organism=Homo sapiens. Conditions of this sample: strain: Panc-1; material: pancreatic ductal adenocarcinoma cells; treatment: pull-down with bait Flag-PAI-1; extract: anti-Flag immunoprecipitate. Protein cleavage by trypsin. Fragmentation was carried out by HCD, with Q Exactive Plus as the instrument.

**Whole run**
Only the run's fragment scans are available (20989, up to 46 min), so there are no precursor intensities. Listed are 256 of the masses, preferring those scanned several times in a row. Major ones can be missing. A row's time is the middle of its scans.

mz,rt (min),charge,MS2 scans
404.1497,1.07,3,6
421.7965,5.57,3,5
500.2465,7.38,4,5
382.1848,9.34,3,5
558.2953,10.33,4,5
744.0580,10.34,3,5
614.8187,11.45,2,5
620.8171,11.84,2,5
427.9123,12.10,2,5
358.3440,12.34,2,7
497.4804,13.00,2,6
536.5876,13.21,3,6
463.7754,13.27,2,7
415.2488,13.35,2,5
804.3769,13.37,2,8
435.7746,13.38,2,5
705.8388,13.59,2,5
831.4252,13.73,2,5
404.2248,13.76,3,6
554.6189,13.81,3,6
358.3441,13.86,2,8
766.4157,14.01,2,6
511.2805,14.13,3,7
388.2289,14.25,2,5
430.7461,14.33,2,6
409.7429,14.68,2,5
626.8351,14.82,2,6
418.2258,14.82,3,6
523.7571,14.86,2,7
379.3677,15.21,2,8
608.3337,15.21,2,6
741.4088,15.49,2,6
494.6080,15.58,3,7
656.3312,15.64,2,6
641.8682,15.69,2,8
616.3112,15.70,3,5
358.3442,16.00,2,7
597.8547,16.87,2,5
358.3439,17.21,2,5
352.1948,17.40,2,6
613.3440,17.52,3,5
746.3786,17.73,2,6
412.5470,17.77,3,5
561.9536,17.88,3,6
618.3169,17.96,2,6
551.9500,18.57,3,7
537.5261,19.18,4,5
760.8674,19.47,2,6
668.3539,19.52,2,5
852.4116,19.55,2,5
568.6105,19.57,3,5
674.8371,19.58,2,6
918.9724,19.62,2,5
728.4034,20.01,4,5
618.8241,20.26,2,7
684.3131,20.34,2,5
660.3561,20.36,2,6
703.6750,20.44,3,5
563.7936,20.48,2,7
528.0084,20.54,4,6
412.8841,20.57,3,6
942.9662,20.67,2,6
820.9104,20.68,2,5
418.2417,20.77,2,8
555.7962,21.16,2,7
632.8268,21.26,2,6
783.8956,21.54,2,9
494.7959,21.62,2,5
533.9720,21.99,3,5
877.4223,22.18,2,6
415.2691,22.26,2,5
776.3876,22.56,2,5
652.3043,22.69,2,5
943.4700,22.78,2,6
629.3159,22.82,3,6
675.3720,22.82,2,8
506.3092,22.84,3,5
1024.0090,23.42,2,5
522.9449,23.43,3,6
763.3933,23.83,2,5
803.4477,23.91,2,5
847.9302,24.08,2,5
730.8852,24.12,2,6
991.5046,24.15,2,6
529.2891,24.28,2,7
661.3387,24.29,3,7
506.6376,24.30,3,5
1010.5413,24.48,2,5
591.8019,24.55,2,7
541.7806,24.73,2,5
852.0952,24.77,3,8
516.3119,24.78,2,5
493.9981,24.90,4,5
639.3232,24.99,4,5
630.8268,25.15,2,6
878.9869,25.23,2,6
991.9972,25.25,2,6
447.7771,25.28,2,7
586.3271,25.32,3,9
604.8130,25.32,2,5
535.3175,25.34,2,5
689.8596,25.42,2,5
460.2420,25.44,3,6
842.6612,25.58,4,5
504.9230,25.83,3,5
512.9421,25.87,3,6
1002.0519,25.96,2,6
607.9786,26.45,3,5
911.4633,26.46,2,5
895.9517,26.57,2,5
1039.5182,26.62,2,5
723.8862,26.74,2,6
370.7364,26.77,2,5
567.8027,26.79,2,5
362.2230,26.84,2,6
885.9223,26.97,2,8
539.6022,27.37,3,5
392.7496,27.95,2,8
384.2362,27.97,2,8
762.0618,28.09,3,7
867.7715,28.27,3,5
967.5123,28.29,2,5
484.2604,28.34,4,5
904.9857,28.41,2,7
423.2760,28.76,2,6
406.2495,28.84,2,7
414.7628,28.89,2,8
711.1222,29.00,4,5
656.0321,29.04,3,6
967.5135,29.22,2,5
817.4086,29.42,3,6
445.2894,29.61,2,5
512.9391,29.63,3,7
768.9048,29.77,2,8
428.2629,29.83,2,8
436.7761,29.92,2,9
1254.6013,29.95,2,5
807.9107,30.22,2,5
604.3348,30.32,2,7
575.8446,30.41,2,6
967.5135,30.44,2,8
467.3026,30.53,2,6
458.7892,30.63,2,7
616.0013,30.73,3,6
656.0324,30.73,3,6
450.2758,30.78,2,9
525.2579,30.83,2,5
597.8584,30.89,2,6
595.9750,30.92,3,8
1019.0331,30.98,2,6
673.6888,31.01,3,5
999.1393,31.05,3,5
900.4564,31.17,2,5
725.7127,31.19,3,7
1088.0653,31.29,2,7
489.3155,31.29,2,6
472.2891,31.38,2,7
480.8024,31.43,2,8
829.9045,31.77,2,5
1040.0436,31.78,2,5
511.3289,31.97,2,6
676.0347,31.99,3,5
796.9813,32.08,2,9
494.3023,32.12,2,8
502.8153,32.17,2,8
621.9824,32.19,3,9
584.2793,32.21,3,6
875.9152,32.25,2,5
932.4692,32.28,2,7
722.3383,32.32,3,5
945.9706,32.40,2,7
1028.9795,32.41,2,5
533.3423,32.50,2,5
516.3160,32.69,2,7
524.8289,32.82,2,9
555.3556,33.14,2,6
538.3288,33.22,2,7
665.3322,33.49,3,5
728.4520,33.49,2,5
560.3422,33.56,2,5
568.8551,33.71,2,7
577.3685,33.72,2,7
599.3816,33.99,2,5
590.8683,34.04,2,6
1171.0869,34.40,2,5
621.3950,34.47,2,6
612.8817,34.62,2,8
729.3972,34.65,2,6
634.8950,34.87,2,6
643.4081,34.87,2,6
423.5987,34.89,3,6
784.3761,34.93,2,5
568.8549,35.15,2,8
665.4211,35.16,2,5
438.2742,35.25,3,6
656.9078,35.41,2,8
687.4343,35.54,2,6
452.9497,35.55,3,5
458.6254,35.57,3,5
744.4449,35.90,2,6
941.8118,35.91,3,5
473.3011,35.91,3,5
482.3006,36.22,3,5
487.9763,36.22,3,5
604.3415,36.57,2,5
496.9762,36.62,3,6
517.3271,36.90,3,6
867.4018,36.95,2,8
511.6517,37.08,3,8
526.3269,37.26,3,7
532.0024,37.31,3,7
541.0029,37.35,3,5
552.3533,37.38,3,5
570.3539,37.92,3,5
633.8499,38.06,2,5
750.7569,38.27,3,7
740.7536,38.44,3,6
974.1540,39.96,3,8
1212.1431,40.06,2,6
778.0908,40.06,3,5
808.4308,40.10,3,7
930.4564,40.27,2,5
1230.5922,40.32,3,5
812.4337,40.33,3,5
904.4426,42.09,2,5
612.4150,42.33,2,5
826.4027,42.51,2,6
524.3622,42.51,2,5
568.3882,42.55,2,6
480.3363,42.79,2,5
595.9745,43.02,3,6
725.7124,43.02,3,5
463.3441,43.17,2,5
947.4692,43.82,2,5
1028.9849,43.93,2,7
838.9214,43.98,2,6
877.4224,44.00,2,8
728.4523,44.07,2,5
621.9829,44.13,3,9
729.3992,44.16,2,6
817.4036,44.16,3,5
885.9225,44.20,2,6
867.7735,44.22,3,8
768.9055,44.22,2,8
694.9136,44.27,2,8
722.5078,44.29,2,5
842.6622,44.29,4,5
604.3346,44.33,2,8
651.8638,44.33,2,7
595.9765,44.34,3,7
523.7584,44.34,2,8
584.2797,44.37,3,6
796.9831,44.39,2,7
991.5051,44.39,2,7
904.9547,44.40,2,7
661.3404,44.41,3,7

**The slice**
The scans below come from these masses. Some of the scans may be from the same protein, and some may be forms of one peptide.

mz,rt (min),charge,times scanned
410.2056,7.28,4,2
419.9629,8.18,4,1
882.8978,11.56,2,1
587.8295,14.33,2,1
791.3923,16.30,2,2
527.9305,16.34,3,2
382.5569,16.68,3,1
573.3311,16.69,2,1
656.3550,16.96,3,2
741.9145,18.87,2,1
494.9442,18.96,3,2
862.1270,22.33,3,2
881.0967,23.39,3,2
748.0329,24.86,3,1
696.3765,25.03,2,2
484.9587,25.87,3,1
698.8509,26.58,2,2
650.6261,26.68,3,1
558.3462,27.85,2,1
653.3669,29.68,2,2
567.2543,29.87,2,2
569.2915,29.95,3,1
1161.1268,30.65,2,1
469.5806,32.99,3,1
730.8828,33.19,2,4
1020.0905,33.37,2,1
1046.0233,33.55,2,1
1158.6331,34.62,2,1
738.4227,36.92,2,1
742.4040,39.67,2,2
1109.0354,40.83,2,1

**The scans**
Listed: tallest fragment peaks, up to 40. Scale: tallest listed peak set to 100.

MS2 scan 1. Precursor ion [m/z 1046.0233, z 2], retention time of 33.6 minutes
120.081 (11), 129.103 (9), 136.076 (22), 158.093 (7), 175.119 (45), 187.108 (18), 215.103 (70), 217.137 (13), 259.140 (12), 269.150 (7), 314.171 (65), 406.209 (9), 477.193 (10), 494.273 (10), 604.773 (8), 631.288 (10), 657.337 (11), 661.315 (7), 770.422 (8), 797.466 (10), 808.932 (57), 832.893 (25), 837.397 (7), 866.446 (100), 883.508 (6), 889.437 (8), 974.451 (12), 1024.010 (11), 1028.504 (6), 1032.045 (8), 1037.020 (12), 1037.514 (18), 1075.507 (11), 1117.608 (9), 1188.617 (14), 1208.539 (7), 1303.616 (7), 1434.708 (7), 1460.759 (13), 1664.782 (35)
Fragment annotation: y1 175.119, y4 494.273, y5 657.337, y6 770.422, y7 883.508, y9 1117.608, y13 1460.759, y14++ 808.932, y15++ 866.446, b5 631.288, b11 1208.539, b11++ 604.773, b12++ 661.315, b13 1434.708, y1-NH3 158.093, y2-NH3 259.140, y3-NH3 406.209, b12-H2O 1303.616, a2 217.137, prec-H2O++ 1037.020, prec-NH3++ 1037.514, F immonium 120.081, Y immonium 136.076
Assignment: MLDDRGNTAAYLLYAFTR (very strong)
Protein: Arginine--tRNA ligase, cytoplasmic (RARS1, P54136)

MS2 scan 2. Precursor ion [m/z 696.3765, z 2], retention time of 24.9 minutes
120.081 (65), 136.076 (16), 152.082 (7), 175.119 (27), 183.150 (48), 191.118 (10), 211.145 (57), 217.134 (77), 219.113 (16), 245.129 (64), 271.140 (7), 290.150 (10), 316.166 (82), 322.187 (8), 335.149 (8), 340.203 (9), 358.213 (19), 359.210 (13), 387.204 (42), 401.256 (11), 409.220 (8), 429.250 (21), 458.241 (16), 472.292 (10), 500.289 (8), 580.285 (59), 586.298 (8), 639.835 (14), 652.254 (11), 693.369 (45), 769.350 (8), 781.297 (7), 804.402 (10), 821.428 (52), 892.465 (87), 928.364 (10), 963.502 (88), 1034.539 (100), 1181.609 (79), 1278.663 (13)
Fragment annotation: y1 175.119, y2 322.187, y3 409.220, y5 580.285, y6 693.369, y7 821.428, y8 892.465, y9 963.502, y10 1034.539, y11 1181.609, y12 1278.663, y12++ 639.835, b2 211.145, b3 358.213, b4 429.250, b5 500.289, y7-NH3 804.402, b3-H2O 340.203, a2 183.150, a4 401.256, a5 472.292, FA-CO internal 191.118, PF-CO internal 217.134, FA internal 219.113, PF internal 245.129, AAQ internal 271.140, FAA internal 290.150, PFA internal 316.166, PFAA internal 387.204, PFAAA internal 458.241, PFAAAQ internal 586.298, F immonium 120.081
Assignment: LPFAAAQIGNSFR (very strong)
Protein: Glycine--tRNA ligase (GARS1, P41250)

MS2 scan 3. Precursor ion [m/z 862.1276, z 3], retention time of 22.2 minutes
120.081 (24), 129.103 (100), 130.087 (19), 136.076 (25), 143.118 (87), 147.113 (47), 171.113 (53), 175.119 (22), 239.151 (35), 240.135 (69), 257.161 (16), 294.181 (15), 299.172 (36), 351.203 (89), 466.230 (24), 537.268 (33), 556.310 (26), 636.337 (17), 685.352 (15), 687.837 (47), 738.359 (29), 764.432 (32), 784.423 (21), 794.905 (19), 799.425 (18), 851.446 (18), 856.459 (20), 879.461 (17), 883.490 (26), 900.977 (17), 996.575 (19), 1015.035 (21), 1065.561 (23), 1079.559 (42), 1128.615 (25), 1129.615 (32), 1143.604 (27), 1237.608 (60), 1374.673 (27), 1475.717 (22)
Fragment annotation: y1 147.113, y2 294.181, y3 351.203, y4 466.230, y5 537.268, y6 636.337, y7 764.432, y8 879.461, y10 1065.561, y12 1237.608, y13 1374.673, y13++ 687.837, y14 1475.717, y14++ 738.359, y15++ 794.905, y16++ 851.446, y17++ 900.977, y19++ 1015.035, y20++ 1079.559, y21++ 1143.604, b2 171.113, b3 299.172, b5 556.310, b6 685.352, b7 784.423, b8 883.490, b9 996.575, y1-H2O 129.103, y1-NH3 130.087, a2 143.118, prec-NH3+++ 856.459, QK internal 257.161, F immonium 120.081
Assignment: GLQKEEVVLLTHGDSVDKVADGFK (very strong)
Protein: GMP synthase [glutamine-hydrolyzing] (GMPS, P49915)

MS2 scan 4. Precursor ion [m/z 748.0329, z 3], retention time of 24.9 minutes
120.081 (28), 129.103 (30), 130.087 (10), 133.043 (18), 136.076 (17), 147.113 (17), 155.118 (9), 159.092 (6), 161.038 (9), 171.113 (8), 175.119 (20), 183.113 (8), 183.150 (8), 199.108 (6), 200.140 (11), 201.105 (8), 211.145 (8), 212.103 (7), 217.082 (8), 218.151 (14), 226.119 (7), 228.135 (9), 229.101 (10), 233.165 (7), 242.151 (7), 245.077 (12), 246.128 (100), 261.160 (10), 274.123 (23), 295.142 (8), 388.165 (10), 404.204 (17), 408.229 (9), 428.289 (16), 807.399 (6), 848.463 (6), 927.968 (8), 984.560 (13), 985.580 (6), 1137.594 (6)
Fragment annotation: y1 147.113, y2 218.151, y4 428.289, y9 984.560, y16++ 927.968, b2 274.123, b3 388.165, y1-H2O 129.103, y1-NH3 130.087, y2-H2O 200.140, a1 133.043, a2 246.128, PT-CO internal 171.113, PL-CO internal 183.150, PT internal 199.108, PL internal 211.145, NP internal 212.103, PQ internal 226.119, IN internal 228.135, FI-CO internal 233.165, QI internal 242.151, FI internal 261.160, F immonium 120.081
Assignment: C(cam)INPTFIC(cam)DHPQIMSPLAK (strong)
Protein: Lysine--tRNA ligase (KARS1, Q15046)

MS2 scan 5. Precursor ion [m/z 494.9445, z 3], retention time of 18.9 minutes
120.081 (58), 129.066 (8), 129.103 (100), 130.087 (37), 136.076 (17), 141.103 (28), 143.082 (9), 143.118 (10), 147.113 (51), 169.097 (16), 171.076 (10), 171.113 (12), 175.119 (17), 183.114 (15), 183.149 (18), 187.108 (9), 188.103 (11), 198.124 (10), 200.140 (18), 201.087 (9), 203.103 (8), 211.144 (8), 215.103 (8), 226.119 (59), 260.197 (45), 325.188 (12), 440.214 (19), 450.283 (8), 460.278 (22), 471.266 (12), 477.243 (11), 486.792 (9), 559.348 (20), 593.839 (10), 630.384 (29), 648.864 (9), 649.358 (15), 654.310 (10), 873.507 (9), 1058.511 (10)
Fragment annotation: y1 147.113, y2 260.197, y4 460.278, y5 559.348, y6 630.384, y8 873.507, y9++ 486.792, y11++ 593.839, y13+++ 471.266, b2 169.097, y1-H2O 129.103, y1-NH3 130.087, y12-H2O++ 648.864, y12-NH3++ 649.358, a2 141.103, PQV internal 325.188, PQVD internal 440.214, PQVDVD internal 654.310
Assignment: APQVDVDKAVAELK (very strong)
Protein: Glycine--tRNA ligase (GARS1, P41250)

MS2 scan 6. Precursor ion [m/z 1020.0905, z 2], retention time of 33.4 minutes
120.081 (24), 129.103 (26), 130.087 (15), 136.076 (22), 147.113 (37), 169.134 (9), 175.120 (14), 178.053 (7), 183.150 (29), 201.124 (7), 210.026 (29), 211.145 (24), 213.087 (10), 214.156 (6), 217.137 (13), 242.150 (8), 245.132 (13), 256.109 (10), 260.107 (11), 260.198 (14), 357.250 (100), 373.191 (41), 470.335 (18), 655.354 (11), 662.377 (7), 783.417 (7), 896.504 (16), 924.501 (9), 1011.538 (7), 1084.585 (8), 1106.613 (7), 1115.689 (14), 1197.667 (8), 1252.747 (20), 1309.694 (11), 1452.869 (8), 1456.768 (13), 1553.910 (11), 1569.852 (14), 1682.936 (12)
Fragment annotation: y1 147.113, y2 260.198, y3 357.250, y4 470.335, y10 1115.689, y11 1252.747, y13 1452.869, y14 1553.910, b2 245.132, b3 373.191, b8 924.501, b9 1011.538, b12 1309.694, b12++ 655.354, b13 1456.768, b14 1569.852, b15 1682.936, y1-H2O 129.103, y1-NH3 130.087, b10-H2O 1106.613, a2 217.137, a8 896.504, LP-CO internal 183.150, SL internal 201.124, LP internal 211.145, QI-CO internal 214.156, QI internal 242.150, MQ internal 260.107, F immonium 120.081
Assignment: LMQITSLHSLNAFLLPIK (very strong)
Protein: GMP synthase [glutamine-hydrolyzing] (GMPS, P49915)

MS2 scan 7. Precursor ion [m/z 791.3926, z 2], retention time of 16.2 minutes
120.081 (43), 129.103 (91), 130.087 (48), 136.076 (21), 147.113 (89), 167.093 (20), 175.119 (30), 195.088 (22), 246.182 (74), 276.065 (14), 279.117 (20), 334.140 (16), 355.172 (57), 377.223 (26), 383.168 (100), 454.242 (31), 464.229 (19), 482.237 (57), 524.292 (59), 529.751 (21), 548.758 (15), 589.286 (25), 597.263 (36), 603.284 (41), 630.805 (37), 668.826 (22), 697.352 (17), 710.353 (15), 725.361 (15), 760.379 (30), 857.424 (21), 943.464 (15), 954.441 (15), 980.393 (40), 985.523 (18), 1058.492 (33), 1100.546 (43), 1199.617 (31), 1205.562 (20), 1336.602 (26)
Fragment annotation: y1 147.113, y2 246.182, y3 377.223, y4 524.292, y6 710.353, y7 857.424, y8 985.523, y9 1100.546, y10 1199.617, y12++ 697.352, b4 383.168, b5 482.237, b6 597.263, b7 725.361, b9 943.464, b10 1058.492, b10++ 529.751, b11 1205.562, b11++ 603.284, b12 1336.602, y1-H2O 129.103, y1-NH3 130.087, b5-H2O 464.229, a4 355.172, a5 454.242, GH-CO internal 167.093, GH internal 195.088, FM internal 279.117, FAD internal 334.140, F immonium 120.081
Assignment: TSGHVDKFADFMVK (very strong)
Protein: Glycine--tRNA ligase (GARS1, P41250)

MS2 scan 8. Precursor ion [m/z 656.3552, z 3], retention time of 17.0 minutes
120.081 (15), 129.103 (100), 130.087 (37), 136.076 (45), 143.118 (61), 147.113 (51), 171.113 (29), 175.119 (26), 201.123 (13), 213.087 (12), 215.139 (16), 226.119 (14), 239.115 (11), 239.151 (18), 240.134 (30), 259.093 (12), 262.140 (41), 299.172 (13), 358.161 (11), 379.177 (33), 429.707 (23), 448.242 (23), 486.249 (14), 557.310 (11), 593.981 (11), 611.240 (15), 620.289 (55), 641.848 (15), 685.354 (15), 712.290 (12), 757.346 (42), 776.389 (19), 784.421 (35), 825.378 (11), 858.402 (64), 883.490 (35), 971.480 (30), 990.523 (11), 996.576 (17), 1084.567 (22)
Against scan 3, this peptide measures about 617.32 Da lighter. Shared peaks include scan 3's b2, b3, b6, b7, b8, b9 and y1. Shifted by that mass, divided by the ion's charge: scan 3's y8 to 262.140 (y2 here), y10 to 448.242 (y4 here), y12 to 620.289 (y6 here), y13 to 757.346 (y7 here), y13++ to 379.177 (y7++ here).
Fragment annotation: y1 147.113, y2 262.140, y4 448.242, y6 620.289, y7 757.346, y7++ 379.177, y8 858.402, y9 971.480, y9++ 486.249, y10 1084.567, y12++ 641.848, b2 171.113, b3 299.172, b6 685.354, b7 784.421, b8 883.490, b9 996.576, y1-H2O 129.103, y1-NH3 130.087, a2 143.118, LT internal 215.139, TH internal 239.115, EE internal 259.093, EEV internal 358.161
Assignment: GLQKEEVVLLTHGDSVDK (very strong)
Protein: GMP synthase [glutamine-hydrolyzing] (GMPS, P49915)

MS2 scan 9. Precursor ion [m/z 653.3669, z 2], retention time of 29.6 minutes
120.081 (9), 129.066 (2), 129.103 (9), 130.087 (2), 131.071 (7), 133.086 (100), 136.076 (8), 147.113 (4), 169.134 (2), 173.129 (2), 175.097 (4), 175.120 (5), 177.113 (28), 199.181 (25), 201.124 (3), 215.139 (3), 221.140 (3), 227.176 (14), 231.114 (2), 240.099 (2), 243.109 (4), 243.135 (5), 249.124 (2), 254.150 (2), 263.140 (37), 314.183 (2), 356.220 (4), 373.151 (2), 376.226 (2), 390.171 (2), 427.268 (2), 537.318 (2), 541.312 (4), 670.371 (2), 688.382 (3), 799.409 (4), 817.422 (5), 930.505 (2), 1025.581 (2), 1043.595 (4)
Fragment annotation: y2 263.140, y3 376.226, b2 227.176, b3 356.220, b8 930.505, b9 1043.595, b9-H2O 1025.581, a2 199.181, QGK internal 314.183, QGKL internal 427.268, F immonium 120.081
Assignment: LLEFNQGKLPF (weak)
Protein: Glycine--tRNA ligase (GARS1, P41250), if the peptide is right

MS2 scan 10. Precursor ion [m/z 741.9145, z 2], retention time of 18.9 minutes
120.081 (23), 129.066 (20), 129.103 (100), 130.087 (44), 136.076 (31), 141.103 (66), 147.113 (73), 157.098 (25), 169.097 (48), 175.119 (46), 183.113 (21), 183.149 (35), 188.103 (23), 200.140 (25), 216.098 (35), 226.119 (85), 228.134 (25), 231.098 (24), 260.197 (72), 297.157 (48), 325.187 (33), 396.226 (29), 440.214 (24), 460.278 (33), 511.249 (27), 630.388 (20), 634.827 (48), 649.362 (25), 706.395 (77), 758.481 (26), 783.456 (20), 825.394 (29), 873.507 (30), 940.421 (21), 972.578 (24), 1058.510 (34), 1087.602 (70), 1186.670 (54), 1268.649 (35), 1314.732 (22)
Same neutral mass as scan 5, at another charge and at about the same time. Shared peaks include that scan's b2, y1, y2, y4, y6 and y8.
Fragment annotation: y1 147.113, y2 260.197, y4 460.278, y6 630.388, y7 758.481, y8 873.507, y9 972.578, y10 1087.602, y11 1186.670, y12 1314.732, y13++ 706.395, b2 169.097, b3 297.157, b4 396.226, b5 511.249, y1-H2O 129.103, y1-NH3 130.087, y12-NH3++ 649.362, a2 141.103, KA internal 200.140, PQ internal 226.119, QV internal 228.134, PQV internal 325.187, PQVD internal 440.214
Assignment: APQVDVDKAVAELK (very strong)
Protein: Glycine--tRNA ligase (GARS1, P41250)

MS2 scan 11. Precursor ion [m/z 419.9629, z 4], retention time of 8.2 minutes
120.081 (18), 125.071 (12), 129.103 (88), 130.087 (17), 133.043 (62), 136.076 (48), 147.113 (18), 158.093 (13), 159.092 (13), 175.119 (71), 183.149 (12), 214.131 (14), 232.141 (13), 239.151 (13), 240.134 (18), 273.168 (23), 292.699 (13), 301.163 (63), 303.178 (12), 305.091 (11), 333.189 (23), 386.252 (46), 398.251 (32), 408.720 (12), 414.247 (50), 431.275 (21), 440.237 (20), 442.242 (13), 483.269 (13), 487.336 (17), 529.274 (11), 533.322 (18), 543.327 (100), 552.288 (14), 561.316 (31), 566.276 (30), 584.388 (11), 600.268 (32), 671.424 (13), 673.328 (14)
Fragment annotation: y1 175.119, y2 232.141, y3 333.189, y5 543.327, y6 671.424, y10++ 552.288, b2 214.131, b3 301.163, b4 414.247, y1-NH3 158.093, a3 273.168, a4 386.252, C(cam)SG internal 305.091, C(cam) immonium 133.043
Assignment: RGSLC(cam)SGC(cam)QKPITGR (very strong)
Protein: Paxillin (PXN, P49023)
Probable co-eluting peptide: RLGDSSGPALKR (3+), giving b4 442.242, y4 487.336, b5 529.274, y5 584.388, b7 673.328

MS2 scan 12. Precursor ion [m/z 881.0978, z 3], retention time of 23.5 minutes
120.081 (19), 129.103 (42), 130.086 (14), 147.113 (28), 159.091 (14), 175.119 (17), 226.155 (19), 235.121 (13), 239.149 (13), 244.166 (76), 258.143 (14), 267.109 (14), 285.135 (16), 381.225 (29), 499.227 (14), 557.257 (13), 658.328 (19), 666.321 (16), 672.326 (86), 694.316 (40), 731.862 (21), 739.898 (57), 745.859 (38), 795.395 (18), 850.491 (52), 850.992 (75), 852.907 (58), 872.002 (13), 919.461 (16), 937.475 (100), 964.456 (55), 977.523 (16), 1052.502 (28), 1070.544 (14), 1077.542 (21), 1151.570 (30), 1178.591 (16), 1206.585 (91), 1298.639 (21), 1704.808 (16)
Fragment annotation: y1 147.113, y2 244.166, y3 381.225, y8 937.475, y9 1052.502, y10 1151.570, y11 1298.639, b8 964.456, b9 1077.542, b10 1206.585, b11++ 672.326, b12++ 745.859, b13++ 795.395, b14 1704.808, b14++ 852.907, y1-H2O 129.103, y1-NH3 130.086, y2-H2O 226.155, y8-H2O 919.461, b2-NH3 239.149, a10 1178.591, HP internal 235.121, EK internal 258.143, EH internal 267.109, HF internal 285.135, HFVD internal 499.227, PSEKD internal 557.257, PSEKDH internal 694.316, F immonium 120.081
Assignment: VREFTMAEIEHFVDPSEKDHPK (strong)
Protein: Glycine--tRNA ligase (GARS1, P41250)

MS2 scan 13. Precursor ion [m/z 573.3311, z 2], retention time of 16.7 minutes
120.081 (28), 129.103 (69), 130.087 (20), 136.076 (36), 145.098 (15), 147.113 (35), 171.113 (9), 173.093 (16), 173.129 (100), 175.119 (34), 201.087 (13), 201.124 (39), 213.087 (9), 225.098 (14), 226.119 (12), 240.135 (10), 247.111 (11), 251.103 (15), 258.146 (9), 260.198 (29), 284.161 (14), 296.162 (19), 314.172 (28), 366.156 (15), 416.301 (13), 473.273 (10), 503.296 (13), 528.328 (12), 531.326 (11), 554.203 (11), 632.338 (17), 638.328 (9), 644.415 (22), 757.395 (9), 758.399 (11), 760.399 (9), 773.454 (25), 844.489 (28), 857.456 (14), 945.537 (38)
Fragment annotation: y1 147.113, y2 260.198, y3 416.301, y4 531.326, y5 644.415, y6 773.454, y7 844.489, y8 945.537, y8++ 473.273, b2 201.124, y1-H2O 129.103, y1-NH3 130.087, b3-H2O 284.161, a2 173.129, TA-CO internal 145.098, TA internal 173.093, AE internal 201.087, AEI-H2O internal 296.162, AEI internal 314.172
Assignment: SLTAEIDRLK (very strong)
Protein: Arginine--tRNA ligase, cytoplasmic (RARS1, P54136)
Probable co-eluting peptide: LYKELPDPQESIQR (3+), giving y1 175.119, y4 503.296, y5 632.338, y6 760.399, y7 857.456

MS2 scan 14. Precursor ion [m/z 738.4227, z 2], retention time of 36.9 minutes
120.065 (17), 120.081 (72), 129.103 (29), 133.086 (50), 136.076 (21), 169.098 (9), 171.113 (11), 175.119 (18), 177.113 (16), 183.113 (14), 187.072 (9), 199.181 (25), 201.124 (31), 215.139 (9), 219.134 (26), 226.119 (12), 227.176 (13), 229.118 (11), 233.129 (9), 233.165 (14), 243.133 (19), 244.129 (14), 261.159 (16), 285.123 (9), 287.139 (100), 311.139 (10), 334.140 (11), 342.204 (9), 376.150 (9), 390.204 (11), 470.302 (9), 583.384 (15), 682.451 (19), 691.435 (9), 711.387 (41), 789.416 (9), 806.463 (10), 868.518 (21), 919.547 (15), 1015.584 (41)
Fragment annotation: y1 120.065, y2 219.134, b2 227.176, b3 342.204, b4 470.302, b5 583.384, b6 682.451, b8 868.518, b9 1015.584, y2-H2O 201.124, a2 199.181, GEF internal 334.140, EFL internal 390.204, F immonium 120.081
Assignment: LLDKLVGEFLEVT (very strong)
Protein: Lysine--tRNA ligase (KARS1, Q15046)

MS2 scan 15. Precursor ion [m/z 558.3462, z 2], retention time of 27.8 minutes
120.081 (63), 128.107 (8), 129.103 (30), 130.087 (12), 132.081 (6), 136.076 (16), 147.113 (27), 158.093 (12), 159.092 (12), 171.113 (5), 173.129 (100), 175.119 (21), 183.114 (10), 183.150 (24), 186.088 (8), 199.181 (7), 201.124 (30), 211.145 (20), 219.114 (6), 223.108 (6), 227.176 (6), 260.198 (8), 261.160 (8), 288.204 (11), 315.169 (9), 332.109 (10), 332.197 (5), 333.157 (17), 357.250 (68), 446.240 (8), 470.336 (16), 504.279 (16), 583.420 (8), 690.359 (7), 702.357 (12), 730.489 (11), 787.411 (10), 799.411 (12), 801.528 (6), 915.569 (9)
Compared with scan 6, this peptide measures about 923.49 Da lighter. Recurring here: scan 6's y1, y2, y3 and y4.
Fragment annotation: y1 147.113, y2 260.198, y3 357.250, y4 470.336, y5 583.420, y6 730.489, y7 801.528, y8 915.569, b2 201.124, b3 315.169, y1-H2O 129.103, y1-NH3 130.087, b2-H2O 183.114, a2 173.129, NA-CO internal 158.093, LP-CO internal 183.150, NA internal 186.088, LL-CO internal 199.181, LP internal 211.145, AF internal 219.114, LL internal 227.176, FL internal 261.160, AFL internal 332.197, NAF internal 333.157, LNAF internal 446.240, F immonium 120.081
Assignment: SLNAFLLPIK (very strong)
Protein: GMP synthase [glutamine-hydrolyzing] (GMPS, P49915)

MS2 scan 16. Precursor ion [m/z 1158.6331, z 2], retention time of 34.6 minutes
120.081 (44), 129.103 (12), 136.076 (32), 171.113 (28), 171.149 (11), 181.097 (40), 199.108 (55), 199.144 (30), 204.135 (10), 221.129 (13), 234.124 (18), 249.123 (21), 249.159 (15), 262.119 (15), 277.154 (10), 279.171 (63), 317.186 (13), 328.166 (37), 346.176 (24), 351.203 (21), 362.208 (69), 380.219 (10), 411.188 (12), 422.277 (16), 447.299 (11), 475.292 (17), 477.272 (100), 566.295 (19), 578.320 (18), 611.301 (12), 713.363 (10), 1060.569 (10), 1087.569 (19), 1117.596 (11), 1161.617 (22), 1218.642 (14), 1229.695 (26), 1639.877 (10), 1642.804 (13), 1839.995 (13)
Fragment annotation: y2 279.171, y3 380.219, y4 477.272, y5 578.320, y10 1087.569, b2 199.144, b3 362.208, b4 475.292, b11 1229.695, b15 1639.877, b17 1839.995, a2 171.149, a4 447.299, PT-CO internal 171.113, PT-H2O internal 181.097, PT internal 199.108, TF-CO internal 221.129, TF internal 249.123, YI-CO internal 249.159, YI internal 277.154, PTF-H2O internal 328.166, PTF internal 346.176, GPPV internal 351.203, PPTD internal 411.188, PPVK internal 422.277, PPTDVT internal 611.301, F immonium 120.081, Y immonium 136.076
Assignment: VVYIFGPPVKEPPTDVTPTFL (strong)
Protein: GMP synthase [glutamine-hydrolyzing] (GMPS, P49915)

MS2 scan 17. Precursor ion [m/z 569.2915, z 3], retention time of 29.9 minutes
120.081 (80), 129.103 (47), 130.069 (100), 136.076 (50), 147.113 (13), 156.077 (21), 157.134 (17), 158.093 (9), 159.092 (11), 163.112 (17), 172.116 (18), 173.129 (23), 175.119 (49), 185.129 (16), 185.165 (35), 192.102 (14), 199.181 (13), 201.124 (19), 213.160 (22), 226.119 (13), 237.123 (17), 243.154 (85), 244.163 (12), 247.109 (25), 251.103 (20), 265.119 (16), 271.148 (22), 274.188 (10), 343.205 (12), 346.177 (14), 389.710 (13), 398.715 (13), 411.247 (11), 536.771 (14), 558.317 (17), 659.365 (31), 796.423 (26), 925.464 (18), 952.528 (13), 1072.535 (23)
Fragment annotation: y1 175.119, y2 274.188, y3 411.247, y4 558.317, y5 659.365, y6 796.423, y6++ 398.715, y7 925.464, y8 1072.535, y8++ 536.771, b2 271.148, y1-NH3 158.093, y6-H2O++ 389.710, a2 243.154, TV-CO internal 173.129, TV internal 201.124, YT-CO internal 237.123, YT-H2O internal 247.109, YT internal 265.119, F immonium 120.081, Y immonium 136.076
Assignment: (+26)-IMYTVFEHTFHVR (strong)
Protein: Glycine--tRNA ligase (GARS1, P41250)

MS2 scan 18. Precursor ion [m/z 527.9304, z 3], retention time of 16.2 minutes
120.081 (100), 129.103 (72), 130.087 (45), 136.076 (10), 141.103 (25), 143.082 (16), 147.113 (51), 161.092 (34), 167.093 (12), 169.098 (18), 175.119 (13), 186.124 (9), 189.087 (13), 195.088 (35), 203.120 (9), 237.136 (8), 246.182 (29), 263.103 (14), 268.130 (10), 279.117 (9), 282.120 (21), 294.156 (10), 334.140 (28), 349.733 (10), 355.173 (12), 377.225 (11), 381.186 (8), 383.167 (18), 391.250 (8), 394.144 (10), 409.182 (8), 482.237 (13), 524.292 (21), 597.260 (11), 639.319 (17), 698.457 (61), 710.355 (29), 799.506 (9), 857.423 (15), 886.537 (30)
Same neutral mass as scan 7, in a different charge state and at about the same time. Recurring here: that scan's b5, b6, y1, y2, y3, y4, y6 and y7.
Fragment annotation: y1 147.113, y2 246.182, y3 377.225, y4 524.292, y5 639.319, y6 710.355, y7 857.423, b2 189.087, b4 383.167, b5 482.237, b6 597.260, y1-H2O 129.103, y1-NH3 130.087, a2 161.092, a4 355.173, GH-CO internal 167.093, GH internal 195.088, HV internal 237.136, DF internal 263.103, FM internal 279.117, SGH internal 282.120, GHV internal 294.156, FAD internal 334.140, SGHV internal 381.186, DFM internal 394.144, GHVD internal 409.182, F immonium 120.081
Assignment: TSGHVDKFADFMVK (very strong)
Protein: Glycine--tRNA ligase (GARS1, P41250)

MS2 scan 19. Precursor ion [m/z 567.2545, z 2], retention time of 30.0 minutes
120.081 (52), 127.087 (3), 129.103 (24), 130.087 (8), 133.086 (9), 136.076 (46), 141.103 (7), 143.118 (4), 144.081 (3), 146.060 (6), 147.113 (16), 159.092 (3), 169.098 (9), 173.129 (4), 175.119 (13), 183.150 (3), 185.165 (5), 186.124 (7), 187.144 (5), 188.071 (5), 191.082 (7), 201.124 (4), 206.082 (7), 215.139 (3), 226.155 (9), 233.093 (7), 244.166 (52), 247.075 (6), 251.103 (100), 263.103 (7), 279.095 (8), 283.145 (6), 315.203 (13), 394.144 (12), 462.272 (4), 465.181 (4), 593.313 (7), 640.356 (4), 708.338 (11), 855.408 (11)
Fragment annotation: y1 147.113, y2 244.166, y3 315.203, y4 462.272, y5 593.313, y6 708.338, y7 855.408, b2 279.095, y1-H2O 129.103, y1-NH3 130.087, y2-H2O 226.155, a2 251.103, AP-CO internal 141.103, AP internal 169.098, DM internal 247.075, FD internal 263.103, FDM internal 394.144, DMFA internal 465.181, F immonium 120.081, Y immonium 136.076
Assignment: DYFDMFAPK (very strong)
Protein: Paxillin (PXN, P49023)

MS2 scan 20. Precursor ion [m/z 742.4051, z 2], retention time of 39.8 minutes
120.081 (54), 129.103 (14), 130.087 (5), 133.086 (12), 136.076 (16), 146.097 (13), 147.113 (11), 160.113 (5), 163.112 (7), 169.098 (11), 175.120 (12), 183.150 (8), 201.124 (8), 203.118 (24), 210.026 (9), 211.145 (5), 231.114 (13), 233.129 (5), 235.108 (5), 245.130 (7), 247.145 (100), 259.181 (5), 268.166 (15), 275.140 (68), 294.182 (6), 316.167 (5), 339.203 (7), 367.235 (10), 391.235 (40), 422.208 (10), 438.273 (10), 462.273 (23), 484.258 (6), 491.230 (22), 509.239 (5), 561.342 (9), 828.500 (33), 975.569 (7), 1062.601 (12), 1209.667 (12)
Fragment annotation: y1 147.113, y2 294.182, y3 391.235, y4 462.273, y5 561.342, y8 828.500, y9 975.569, y10 1062.601, y11 1209.667, b2 275.140, b3 422.208, b4 509.239, y1-H2O 129.103, y1-NH3 130.087, b4-H2O 491.230, a2 247.145, PA internal 169.098, FS internal 235.108, FP internal 245.130, PAV internal 268.166, FPA internal 316.167, PAVV internal 367.235, PAVVA internal 438.273, F immonium 120.081
Assignment: (+26)-TFFSFPAVVAPFK (moderate)
Protein: Glycine--tRNA ligase (GARS1, P41250), if the peptide is right

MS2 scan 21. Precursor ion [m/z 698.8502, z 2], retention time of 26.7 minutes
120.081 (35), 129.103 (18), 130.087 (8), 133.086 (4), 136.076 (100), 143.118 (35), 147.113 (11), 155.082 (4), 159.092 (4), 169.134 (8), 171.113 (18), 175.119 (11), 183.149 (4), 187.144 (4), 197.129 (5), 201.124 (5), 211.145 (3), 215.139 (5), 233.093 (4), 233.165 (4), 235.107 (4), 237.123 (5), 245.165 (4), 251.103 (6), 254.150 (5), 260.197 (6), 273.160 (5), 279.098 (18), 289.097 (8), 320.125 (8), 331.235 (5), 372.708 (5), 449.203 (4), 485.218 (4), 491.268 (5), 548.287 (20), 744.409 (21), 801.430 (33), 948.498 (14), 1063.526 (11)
Fragment annotation: y1 147.113, y2 260.197, y3 331.235, y4 491.268, y5 548.287, y7 744.409, y7++ 372.708, y8 801.430, y9 948.498, y10 1063.526, b2 171.113, b4 449.203, y1-H2O 129.103, y1-NH3 130.087, a2 143.118, GP internal 155.082, PV-CO internal 169.134, PV internal 197.129, YD-CO internal 251.103, GPV internal 254.150, YD internal 279.098, GC(cam)A internal 289.097, DFG internal 320.125, PVGC(cam)A internal 485.218, F immonium 120.081, Y immonium 136.076
Assignment: GLYDFGPVGC(cam)ALK (very strong)
Protein: Glycine--tRNA ligase (GARS1, P41250)

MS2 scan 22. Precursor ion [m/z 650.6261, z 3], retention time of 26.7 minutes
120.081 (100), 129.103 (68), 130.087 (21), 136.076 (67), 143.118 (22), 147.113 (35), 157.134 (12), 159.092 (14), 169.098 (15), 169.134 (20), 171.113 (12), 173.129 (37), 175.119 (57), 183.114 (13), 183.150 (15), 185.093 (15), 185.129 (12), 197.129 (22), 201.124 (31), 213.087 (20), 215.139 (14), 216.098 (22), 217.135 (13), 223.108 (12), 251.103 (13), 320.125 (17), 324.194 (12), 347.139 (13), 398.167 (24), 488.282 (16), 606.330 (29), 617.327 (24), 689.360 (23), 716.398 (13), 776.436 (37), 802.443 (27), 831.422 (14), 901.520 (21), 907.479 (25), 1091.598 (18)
Fragment annotation: y1 147.113, y5 606.330, y7 776.436, y8 907.479, b3 320.125, y1-H2O 129.103, y1-NH3 130.087, SQM internal 347.139, F immonium 120.081, Y immonium 136.076
Assignment: FGDYQC(cam)NSAMGISQMLK (strong)
Protein: Arginine--tRNA ligase, cytoplasmic (RARS1, P54136)

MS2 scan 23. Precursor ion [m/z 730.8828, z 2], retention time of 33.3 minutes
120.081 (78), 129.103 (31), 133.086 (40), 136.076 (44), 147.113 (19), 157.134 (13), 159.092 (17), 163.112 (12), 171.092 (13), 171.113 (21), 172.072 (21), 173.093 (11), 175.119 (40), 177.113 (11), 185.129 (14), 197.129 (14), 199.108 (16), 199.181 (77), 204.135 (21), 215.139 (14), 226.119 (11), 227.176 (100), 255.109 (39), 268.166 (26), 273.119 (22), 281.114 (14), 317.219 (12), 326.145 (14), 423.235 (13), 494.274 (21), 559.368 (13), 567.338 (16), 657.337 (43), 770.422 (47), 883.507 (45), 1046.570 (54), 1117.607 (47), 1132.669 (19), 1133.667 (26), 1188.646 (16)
Compared with scan 1, this peptide measures about 630.28 Da lighter. Shared peaks include scan 1's y1, y4, y5, y6, y7 and y9.
Fragment annotation: y1 175.119, y3 423.235, y4 494.274, y5 657.337, y6 770.422, y7 883.507, y8 1046.570, y9 1117.607, y10 1188.646, b2 172.072, b3 273.119, b3-H2O 255.109, b4-H2O 326.145, TA internal 173.093, LL-CO internal 199.181, LL internal 227.176, F immonium 120.081, Y immonium 136.076
Assignment: GNTAAYLLYAFTR (very strong)
Protein: Arginine--tRNA ligase, cytoplasmic (RARS1, P54136)

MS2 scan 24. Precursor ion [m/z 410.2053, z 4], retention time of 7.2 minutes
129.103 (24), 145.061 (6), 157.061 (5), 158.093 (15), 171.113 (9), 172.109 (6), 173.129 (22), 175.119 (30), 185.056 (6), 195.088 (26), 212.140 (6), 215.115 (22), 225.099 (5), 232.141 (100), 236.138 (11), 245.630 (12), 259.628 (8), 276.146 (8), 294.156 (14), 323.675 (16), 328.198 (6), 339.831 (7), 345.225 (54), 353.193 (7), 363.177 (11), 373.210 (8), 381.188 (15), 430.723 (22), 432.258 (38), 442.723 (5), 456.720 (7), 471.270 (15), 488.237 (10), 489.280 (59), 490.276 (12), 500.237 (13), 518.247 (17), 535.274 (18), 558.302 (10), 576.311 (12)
Fragment annotation: y1 175.119, y2 232.141, y3 345.225, y4 432.258, y5 489.280, y6 576.311, b2 195.088, b3 294.156, b4 381.188, b5 518.247, b5++ 259.628, b6++ 323.675, b7++ 373.210, b8++ 430.723, b9++ 488.237, y1-NH3 158.093, y2-NH3 215.115, y3-NH3 328.198, y5-H2O 471.270, y5-H2O++ 236.138, y6-H2O 558.302, b3-H2O 276.146, b4-H2O 363.177, b5-H2O 500.237, a4 353.193, SG internal 145.061, IG internal 171.113, SH internal 225.099
Assignment: HGVSHKVDDSSGSIGR (very strong)
Protein: Glycine--tRNA ligase (GARS1, P41250)

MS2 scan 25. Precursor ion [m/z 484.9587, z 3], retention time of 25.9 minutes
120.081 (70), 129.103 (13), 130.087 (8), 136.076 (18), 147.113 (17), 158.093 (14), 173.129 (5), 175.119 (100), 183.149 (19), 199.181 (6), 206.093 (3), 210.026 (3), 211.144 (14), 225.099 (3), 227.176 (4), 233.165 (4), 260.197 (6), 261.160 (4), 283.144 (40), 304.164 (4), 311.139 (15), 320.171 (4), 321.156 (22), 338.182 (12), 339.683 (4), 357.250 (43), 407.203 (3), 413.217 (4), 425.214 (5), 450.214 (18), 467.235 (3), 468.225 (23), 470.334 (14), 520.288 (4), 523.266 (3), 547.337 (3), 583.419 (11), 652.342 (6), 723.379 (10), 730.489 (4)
Compared with scan 15, the neutral mass is about 337.18 Da heavier. Shared peaks include that scan's y1, y2, y3, y4, y5 and y6. Shifted by that mass: that scan's b3 to 652.342 (b6 here).
Fragment annotation: y1 147.113, y2 260.197, y3 357.250, y4 470.334, y5 583.419, y6 730.489, b3 338.182, b4 425.214, b6 652.342, b7 723.379, y1-H2O 129.103, y1-NH3 130.087, b3-H2O 320.171, b4-H2O 407.203, b5-H2O 520.288, a2 173.129, F immonium 120.081
Assignment: SLHSLNAFLLPIK (very strong)
Protein: GMP synthase [glutamine-hydrolyzing] (GMPS, P49915)

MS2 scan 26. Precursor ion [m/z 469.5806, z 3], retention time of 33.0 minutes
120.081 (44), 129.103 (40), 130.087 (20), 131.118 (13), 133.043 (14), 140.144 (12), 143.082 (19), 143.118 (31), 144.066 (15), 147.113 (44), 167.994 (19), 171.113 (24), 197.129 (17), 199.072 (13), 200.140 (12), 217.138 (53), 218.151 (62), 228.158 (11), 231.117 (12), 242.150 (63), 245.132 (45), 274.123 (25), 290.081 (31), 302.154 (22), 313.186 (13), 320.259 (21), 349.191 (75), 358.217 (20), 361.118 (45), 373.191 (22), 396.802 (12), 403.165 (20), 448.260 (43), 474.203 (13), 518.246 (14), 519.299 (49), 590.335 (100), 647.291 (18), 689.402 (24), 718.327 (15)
Fragment annotation: y1 147.113, y2 218.151, y3 349.191, y4 448.260, y5 519.299, y6 590.335, y7 689.402, b2 245.132, b3 358.217, b4 518.246, b5 647.291, b6 718.327, y1-H2O 129.103, y1-NH3 130.087, y2-H2O 200.140, a2 217.138, AA internal 143.082, AV-CO internal 143.118, AV internal 171.113, VM internal 231.117, AVA internal 242.150, LC(cam) internal 274.123, C(cam)E internal 290.081, AVM internal 302.154, AVAA internal 313.186, C(cam)EA internal 361.118, AAVM internal 373.191, LC(cam)E internal 403.165, LC(cam)EA internal 474.203, C(cam) immonium 133.043
Assignment: MLLC(cam)EAVAAVMAK (very strong)
Protein: Arginine--tRNA ligase, cytoplasmic (RARS1, P54136)

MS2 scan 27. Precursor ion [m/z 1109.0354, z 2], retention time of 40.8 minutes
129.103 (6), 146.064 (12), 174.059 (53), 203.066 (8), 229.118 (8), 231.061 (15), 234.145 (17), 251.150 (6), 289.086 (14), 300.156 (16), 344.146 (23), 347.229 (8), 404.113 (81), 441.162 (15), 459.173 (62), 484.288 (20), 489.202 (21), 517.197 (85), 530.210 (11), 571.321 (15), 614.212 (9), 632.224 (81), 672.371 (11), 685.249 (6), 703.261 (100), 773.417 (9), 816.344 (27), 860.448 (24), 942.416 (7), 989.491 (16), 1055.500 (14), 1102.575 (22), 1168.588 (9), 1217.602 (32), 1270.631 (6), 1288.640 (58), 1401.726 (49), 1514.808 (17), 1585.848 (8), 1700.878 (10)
Fragment annotation: y2 234.145, y3 347.229, y4 484.288, y5 571.321, y6 672.371, y7 773.417, y8 860.448, y9 989.491, y10 1102.575, y11 1217.602, y12 1288.640, y13 1401.726, y14 1514.808, y15 1585.848, y16 1700.878, b1 174.059, b2 289.086, b3 404.113, b4 517.197, b5 632.224, b6 703.261, b7 816.344, y1-H2O 129.103, y12-H2O 1270.631, b5-H2O 614.212, b6-H2O 685.249, a1 146.064, a4 489.202, DD-CO internal 203.066, DL internal 229.118, DD internal 231.061, HI internal 251.150, LDA internal 300.156, DDL internal 344.146, DDLD internal 459.173
Assignment: (ac)-MDDLDALLADLESTTSHISK (very strong)
Protein: Paxillin (PXN, P49023)

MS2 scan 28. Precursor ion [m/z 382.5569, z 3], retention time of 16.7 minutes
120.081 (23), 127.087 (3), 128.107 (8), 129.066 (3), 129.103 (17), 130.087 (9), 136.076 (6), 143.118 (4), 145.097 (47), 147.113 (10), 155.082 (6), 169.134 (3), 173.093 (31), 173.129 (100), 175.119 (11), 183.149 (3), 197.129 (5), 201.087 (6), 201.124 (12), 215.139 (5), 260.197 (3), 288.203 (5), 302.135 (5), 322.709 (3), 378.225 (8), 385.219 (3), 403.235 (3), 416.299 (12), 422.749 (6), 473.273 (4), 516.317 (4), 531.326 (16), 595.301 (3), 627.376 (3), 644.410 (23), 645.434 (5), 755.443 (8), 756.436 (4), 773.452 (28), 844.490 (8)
The same neutral mass as scan 13, in a different charge state and at about the same time. Shared peaks include that scan's y1, y2, y3, y4, y5, y6, y7 and y8++.
Fragment annotation: y1 147.113, y2 260.197, y3 416.299, y4 531.326, y5 644.410, y5++ 322.709, y6 773.452, y7 844.490, y7++ 422.749, y8++ 473.273, b2 201.124, y1-H2O 129.103, y1-NH3 130.087, y6-H2O 755.443, y6-H2O++ 378.225, a2 173.129, TA-CO internal 145.097, TA-H2O internal 155.082, TA internal 173.093, LT-H2O internal 197.129, AE internal 201.087, LT internal 215.139, TAE internal 302.135, IDR internal 385.219
Assignment: SLTAEIDRLK (very strong)
Protein: Arginine--tRNA ligase, cytoplasmic (RARS1, P54136)

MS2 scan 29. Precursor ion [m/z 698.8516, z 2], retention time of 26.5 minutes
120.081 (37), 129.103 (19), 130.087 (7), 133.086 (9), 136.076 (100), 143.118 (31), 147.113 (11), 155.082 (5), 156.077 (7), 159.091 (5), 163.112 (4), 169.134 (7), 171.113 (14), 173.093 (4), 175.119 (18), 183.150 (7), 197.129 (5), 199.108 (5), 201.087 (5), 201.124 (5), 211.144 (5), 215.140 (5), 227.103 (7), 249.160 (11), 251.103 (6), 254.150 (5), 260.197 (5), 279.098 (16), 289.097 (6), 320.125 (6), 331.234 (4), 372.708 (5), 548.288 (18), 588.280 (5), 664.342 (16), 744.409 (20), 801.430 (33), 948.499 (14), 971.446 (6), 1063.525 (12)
Same precursor as scan 21 and at about the same time. Recurring here: that scan's y2, y3, y5, y7, y7++, y8, y9 and y10.
Fragment annotation: y1 147.113, y2 260.197, y3 331.234, y5 548.288, y7 744.409, y7++ 372.708, y8 801.430, y9 948.499, y10 1063.525, b2 171.113, y1-H2O 129.103, y1-NH3 130.087, a2 143.118, GP internal 155.082, PV-CO internal 169.134, PV internal 197.129, YD-CO internal 251.103, GPV internal 254.150, YD internal 279.098, GC(cam)A internal 289.097, DFG internal 320.125, F immonium 120.081, Y immonium 136.076
Assignment: GLYDFGPVGC(cam)ALK (very strong)
Protein: Glycine--tRNA ligase (GARS1, P41250)

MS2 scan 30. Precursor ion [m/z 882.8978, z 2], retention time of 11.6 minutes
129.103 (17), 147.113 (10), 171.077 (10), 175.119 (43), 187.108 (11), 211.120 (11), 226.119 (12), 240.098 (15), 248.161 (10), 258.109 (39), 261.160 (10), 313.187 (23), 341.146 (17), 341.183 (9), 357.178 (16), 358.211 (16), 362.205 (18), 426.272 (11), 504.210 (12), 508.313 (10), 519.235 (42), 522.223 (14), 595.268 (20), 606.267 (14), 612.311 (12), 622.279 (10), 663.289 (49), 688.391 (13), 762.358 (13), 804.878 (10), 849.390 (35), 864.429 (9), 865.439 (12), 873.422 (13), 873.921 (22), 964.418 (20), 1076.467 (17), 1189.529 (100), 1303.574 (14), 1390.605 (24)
Fragment annotation: y1 175.119, y4 519.235, y5 606.267, y6 663.289, y7 762.358, y8 849.390, y9 964.418, y11 1189.529, y11++ 595.268, y12 1303.574, y13 1390.605, b2-H2O 171.077, b3-H2O 258.109, b4-H2O 357.178, SV internal 187.108, PQ internal 226.119, PQD internal 341.146, VGSP internal 341.183
Assignment: TSSVSNPQDSVGSPC(cam)SR (very strong)
Protein: Paxillin (PXN, P49023)

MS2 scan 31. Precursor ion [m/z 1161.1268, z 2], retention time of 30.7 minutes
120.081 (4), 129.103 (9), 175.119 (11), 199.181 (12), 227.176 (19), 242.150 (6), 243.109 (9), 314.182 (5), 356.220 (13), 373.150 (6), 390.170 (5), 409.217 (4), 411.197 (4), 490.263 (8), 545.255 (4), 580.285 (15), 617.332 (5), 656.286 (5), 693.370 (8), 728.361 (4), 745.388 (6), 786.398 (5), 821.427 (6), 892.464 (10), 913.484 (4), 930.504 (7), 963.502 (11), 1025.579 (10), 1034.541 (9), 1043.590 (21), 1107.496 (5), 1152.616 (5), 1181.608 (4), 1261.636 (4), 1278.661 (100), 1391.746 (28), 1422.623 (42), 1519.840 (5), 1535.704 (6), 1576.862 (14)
Relative to scan 2, the neutral mass is about 929.50 Da heavier. Recurring here: that scan's y5, y6, y7, y8, y9, y10, y11 and y12.
Fragment annotation: y1 175.119, y3 409.217, y5 580.285, y6 693.370, y7 821.427, y8 892.464, y9 963.502, y10 1034.541, y11 1181.608, y12 1278.661, y13 1391.746, y14 1519.840, y15 1576.862, b2 227.176, b3 356.220, b5 617.332, b6 745.388, b8 930.504, b9 1043.590, y12-NH3 1261.636, b6-NH3 728.361, b8-NH3 913.484, b9-H2O 1025.579, a2 199.181, prec-NH3++ 1152.616, QI internal 242.150, NQ internal 243.109, QGK internal 314.182, F immonium 120.081
Assignment: LLEFNQGKLPFAAAQIGNSFR (very strong)
Protein: Glycine--tRNA ligase (GARS1, P41250)

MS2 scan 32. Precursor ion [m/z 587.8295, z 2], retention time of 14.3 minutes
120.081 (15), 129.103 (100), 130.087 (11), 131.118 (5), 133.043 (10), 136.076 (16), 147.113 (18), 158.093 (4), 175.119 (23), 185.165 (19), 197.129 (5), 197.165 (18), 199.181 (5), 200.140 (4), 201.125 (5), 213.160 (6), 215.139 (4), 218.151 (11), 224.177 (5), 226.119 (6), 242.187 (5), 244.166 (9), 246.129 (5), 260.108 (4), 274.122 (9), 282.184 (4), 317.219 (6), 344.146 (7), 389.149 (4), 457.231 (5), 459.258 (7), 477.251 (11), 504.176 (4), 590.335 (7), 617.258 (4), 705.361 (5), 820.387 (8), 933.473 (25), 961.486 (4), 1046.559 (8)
Fragment annotation: y1 147.113, y2 218.151, y3 317.219, y4 477.251, y5 590.335, y6 705.361, y7 820.387, y8 933.473, y9 1046.559, b2 242.187, y1-H2O 129.103, y1-NH3 130.087, y2-H2O 200.140, y2-NH3 201.125, b2-H2O 224.177, LDD internal 344.146, DIC(cam) internal 389.149, ILDD internal 457.231, DDIC(cam) internal 504.176, C(cam) immonium 133.043
Assignment: KILDDIC(cam)VAK (very strong)
Protein: Lysine--tRNA ligase (KARS1, Q15046)

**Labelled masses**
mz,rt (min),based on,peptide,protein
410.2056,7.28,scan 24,HGVSHKVDDSSGSIGR,GARS1
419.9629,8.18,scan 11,RGSLC(cam)SGC(cam)QKPITGR,PXN
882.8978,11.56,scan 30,TSSVSNPQDSVGSPC(cam)SR,PXN
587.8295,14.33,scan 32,KILDDIC(cam)VAK,KARS1
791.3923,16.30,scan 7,TSGHVDKFADFMVK,GARS1
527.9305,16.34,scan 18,TSGHVDKFADFMVK,GARS1
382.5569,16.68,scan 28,SLTAEIDRLK,RARS1
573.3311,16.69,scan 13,SLTAEIDRLK,RARS1
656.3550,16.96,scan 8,GLQKEEVVLLTHGDSVDK,GMPS
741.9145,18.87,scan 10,APQVDVDKAVAELK,GARS1
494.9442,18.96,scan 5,APQVDVDKAVAELK,GARS1
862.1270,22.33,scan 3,GLQKEEVVLLTHGDSVDKVADGFK,GMPS
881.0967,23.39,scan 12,VREFTMAEIEHFVDPSEKDHPK,GARS1
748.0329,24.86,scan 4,C(cam)INPTFIC(cam)DHPQIMSPLAK,KARS1
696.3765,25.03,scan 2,LPFAAAQIGNSFR,GARS1
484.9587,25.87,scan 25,SLHSLNAFLLPIK,GMPS
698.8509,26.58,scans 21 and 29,GLYDFGPVGC(cam)ALK,GARS1
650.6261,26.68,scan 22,FGDYQC(cam)NSAMGISQMLK,RARS1
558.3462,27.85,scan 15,SLNAFLLPIK,GMPS
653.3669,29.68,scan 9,LLEFNQGKLPF (uncertain),"GARS1, if the peptide is right"
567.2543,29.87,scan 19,DYFDMFAPK,PXN
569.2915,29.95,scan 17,(+26)-IMYTVFEHTFHVR,GARS1
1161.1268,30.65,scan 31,LLEFNQGKLPFAAAQIGNSFR,GARS1
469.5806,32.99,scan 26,MLLC(cam)EAVAAVMAK,RARS1
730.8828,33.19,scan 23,GNTAAYLLYAFTR,RARS1
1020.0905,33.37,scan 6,LMQITSLHSLNAFLLPIK,GMPS
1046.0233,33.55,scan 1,MLDDRGNTAAYLLYAFTR,RARS1
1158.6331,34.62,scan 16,VVYIFGPPVKEPPTDVTPTFL,GMPS
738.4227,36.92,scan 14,LLDKLVGEFLEVT,KARS1
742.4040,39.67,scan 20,(+26)-TFFSFPAVVAPFK (uncertain),"GARS1, if the peptide is right"
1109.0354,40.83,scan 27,(ac)-MDDLDALLADLESTTSHISK,PXN

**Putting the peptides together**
- Scans 1, 13, 22, 23, 26 and 28: 5 peptides of Arginine--tRNA ligase, cytoplasmic (RARS1, P54136). These scans cover residues 21-30, 110-126, 523-540 and 635-647 of its 660 residues.
- Scans 2, 5, 7, 10, 12, 17, 18, 21, 24, 29 and 31: 8 peptides of Glycine--tRNA ligase (GARS1, P41250). These scans cover residues 86-99, 146-158, 191-204, 311-331, 343-364, 584-596 and 641-656 of its 739 residues. Scans 9 and 20 may belong here too.
- Scans 3, 6, 8, 15, 16 and 25: 6 peptides of GMP synthase [glutamine-hydrolyzing] (GMPS, P49915). These scans cover residues 142-165, 498-515 and 560-580 of its 693 residues.
- Scans 4, 14 and 32: 3 peptides of Lysine--tRNA ligase (KARS1, Q15046). These scans cover residues 421-430 and 443-474 of its 597 residues.
- Scans 11, 19, 27 and 30: 4 peptides of Paxillin (PXN, P49023). These scans cover residues 1-20, 94-110, 467-475 and 531-545 of its 591 residues.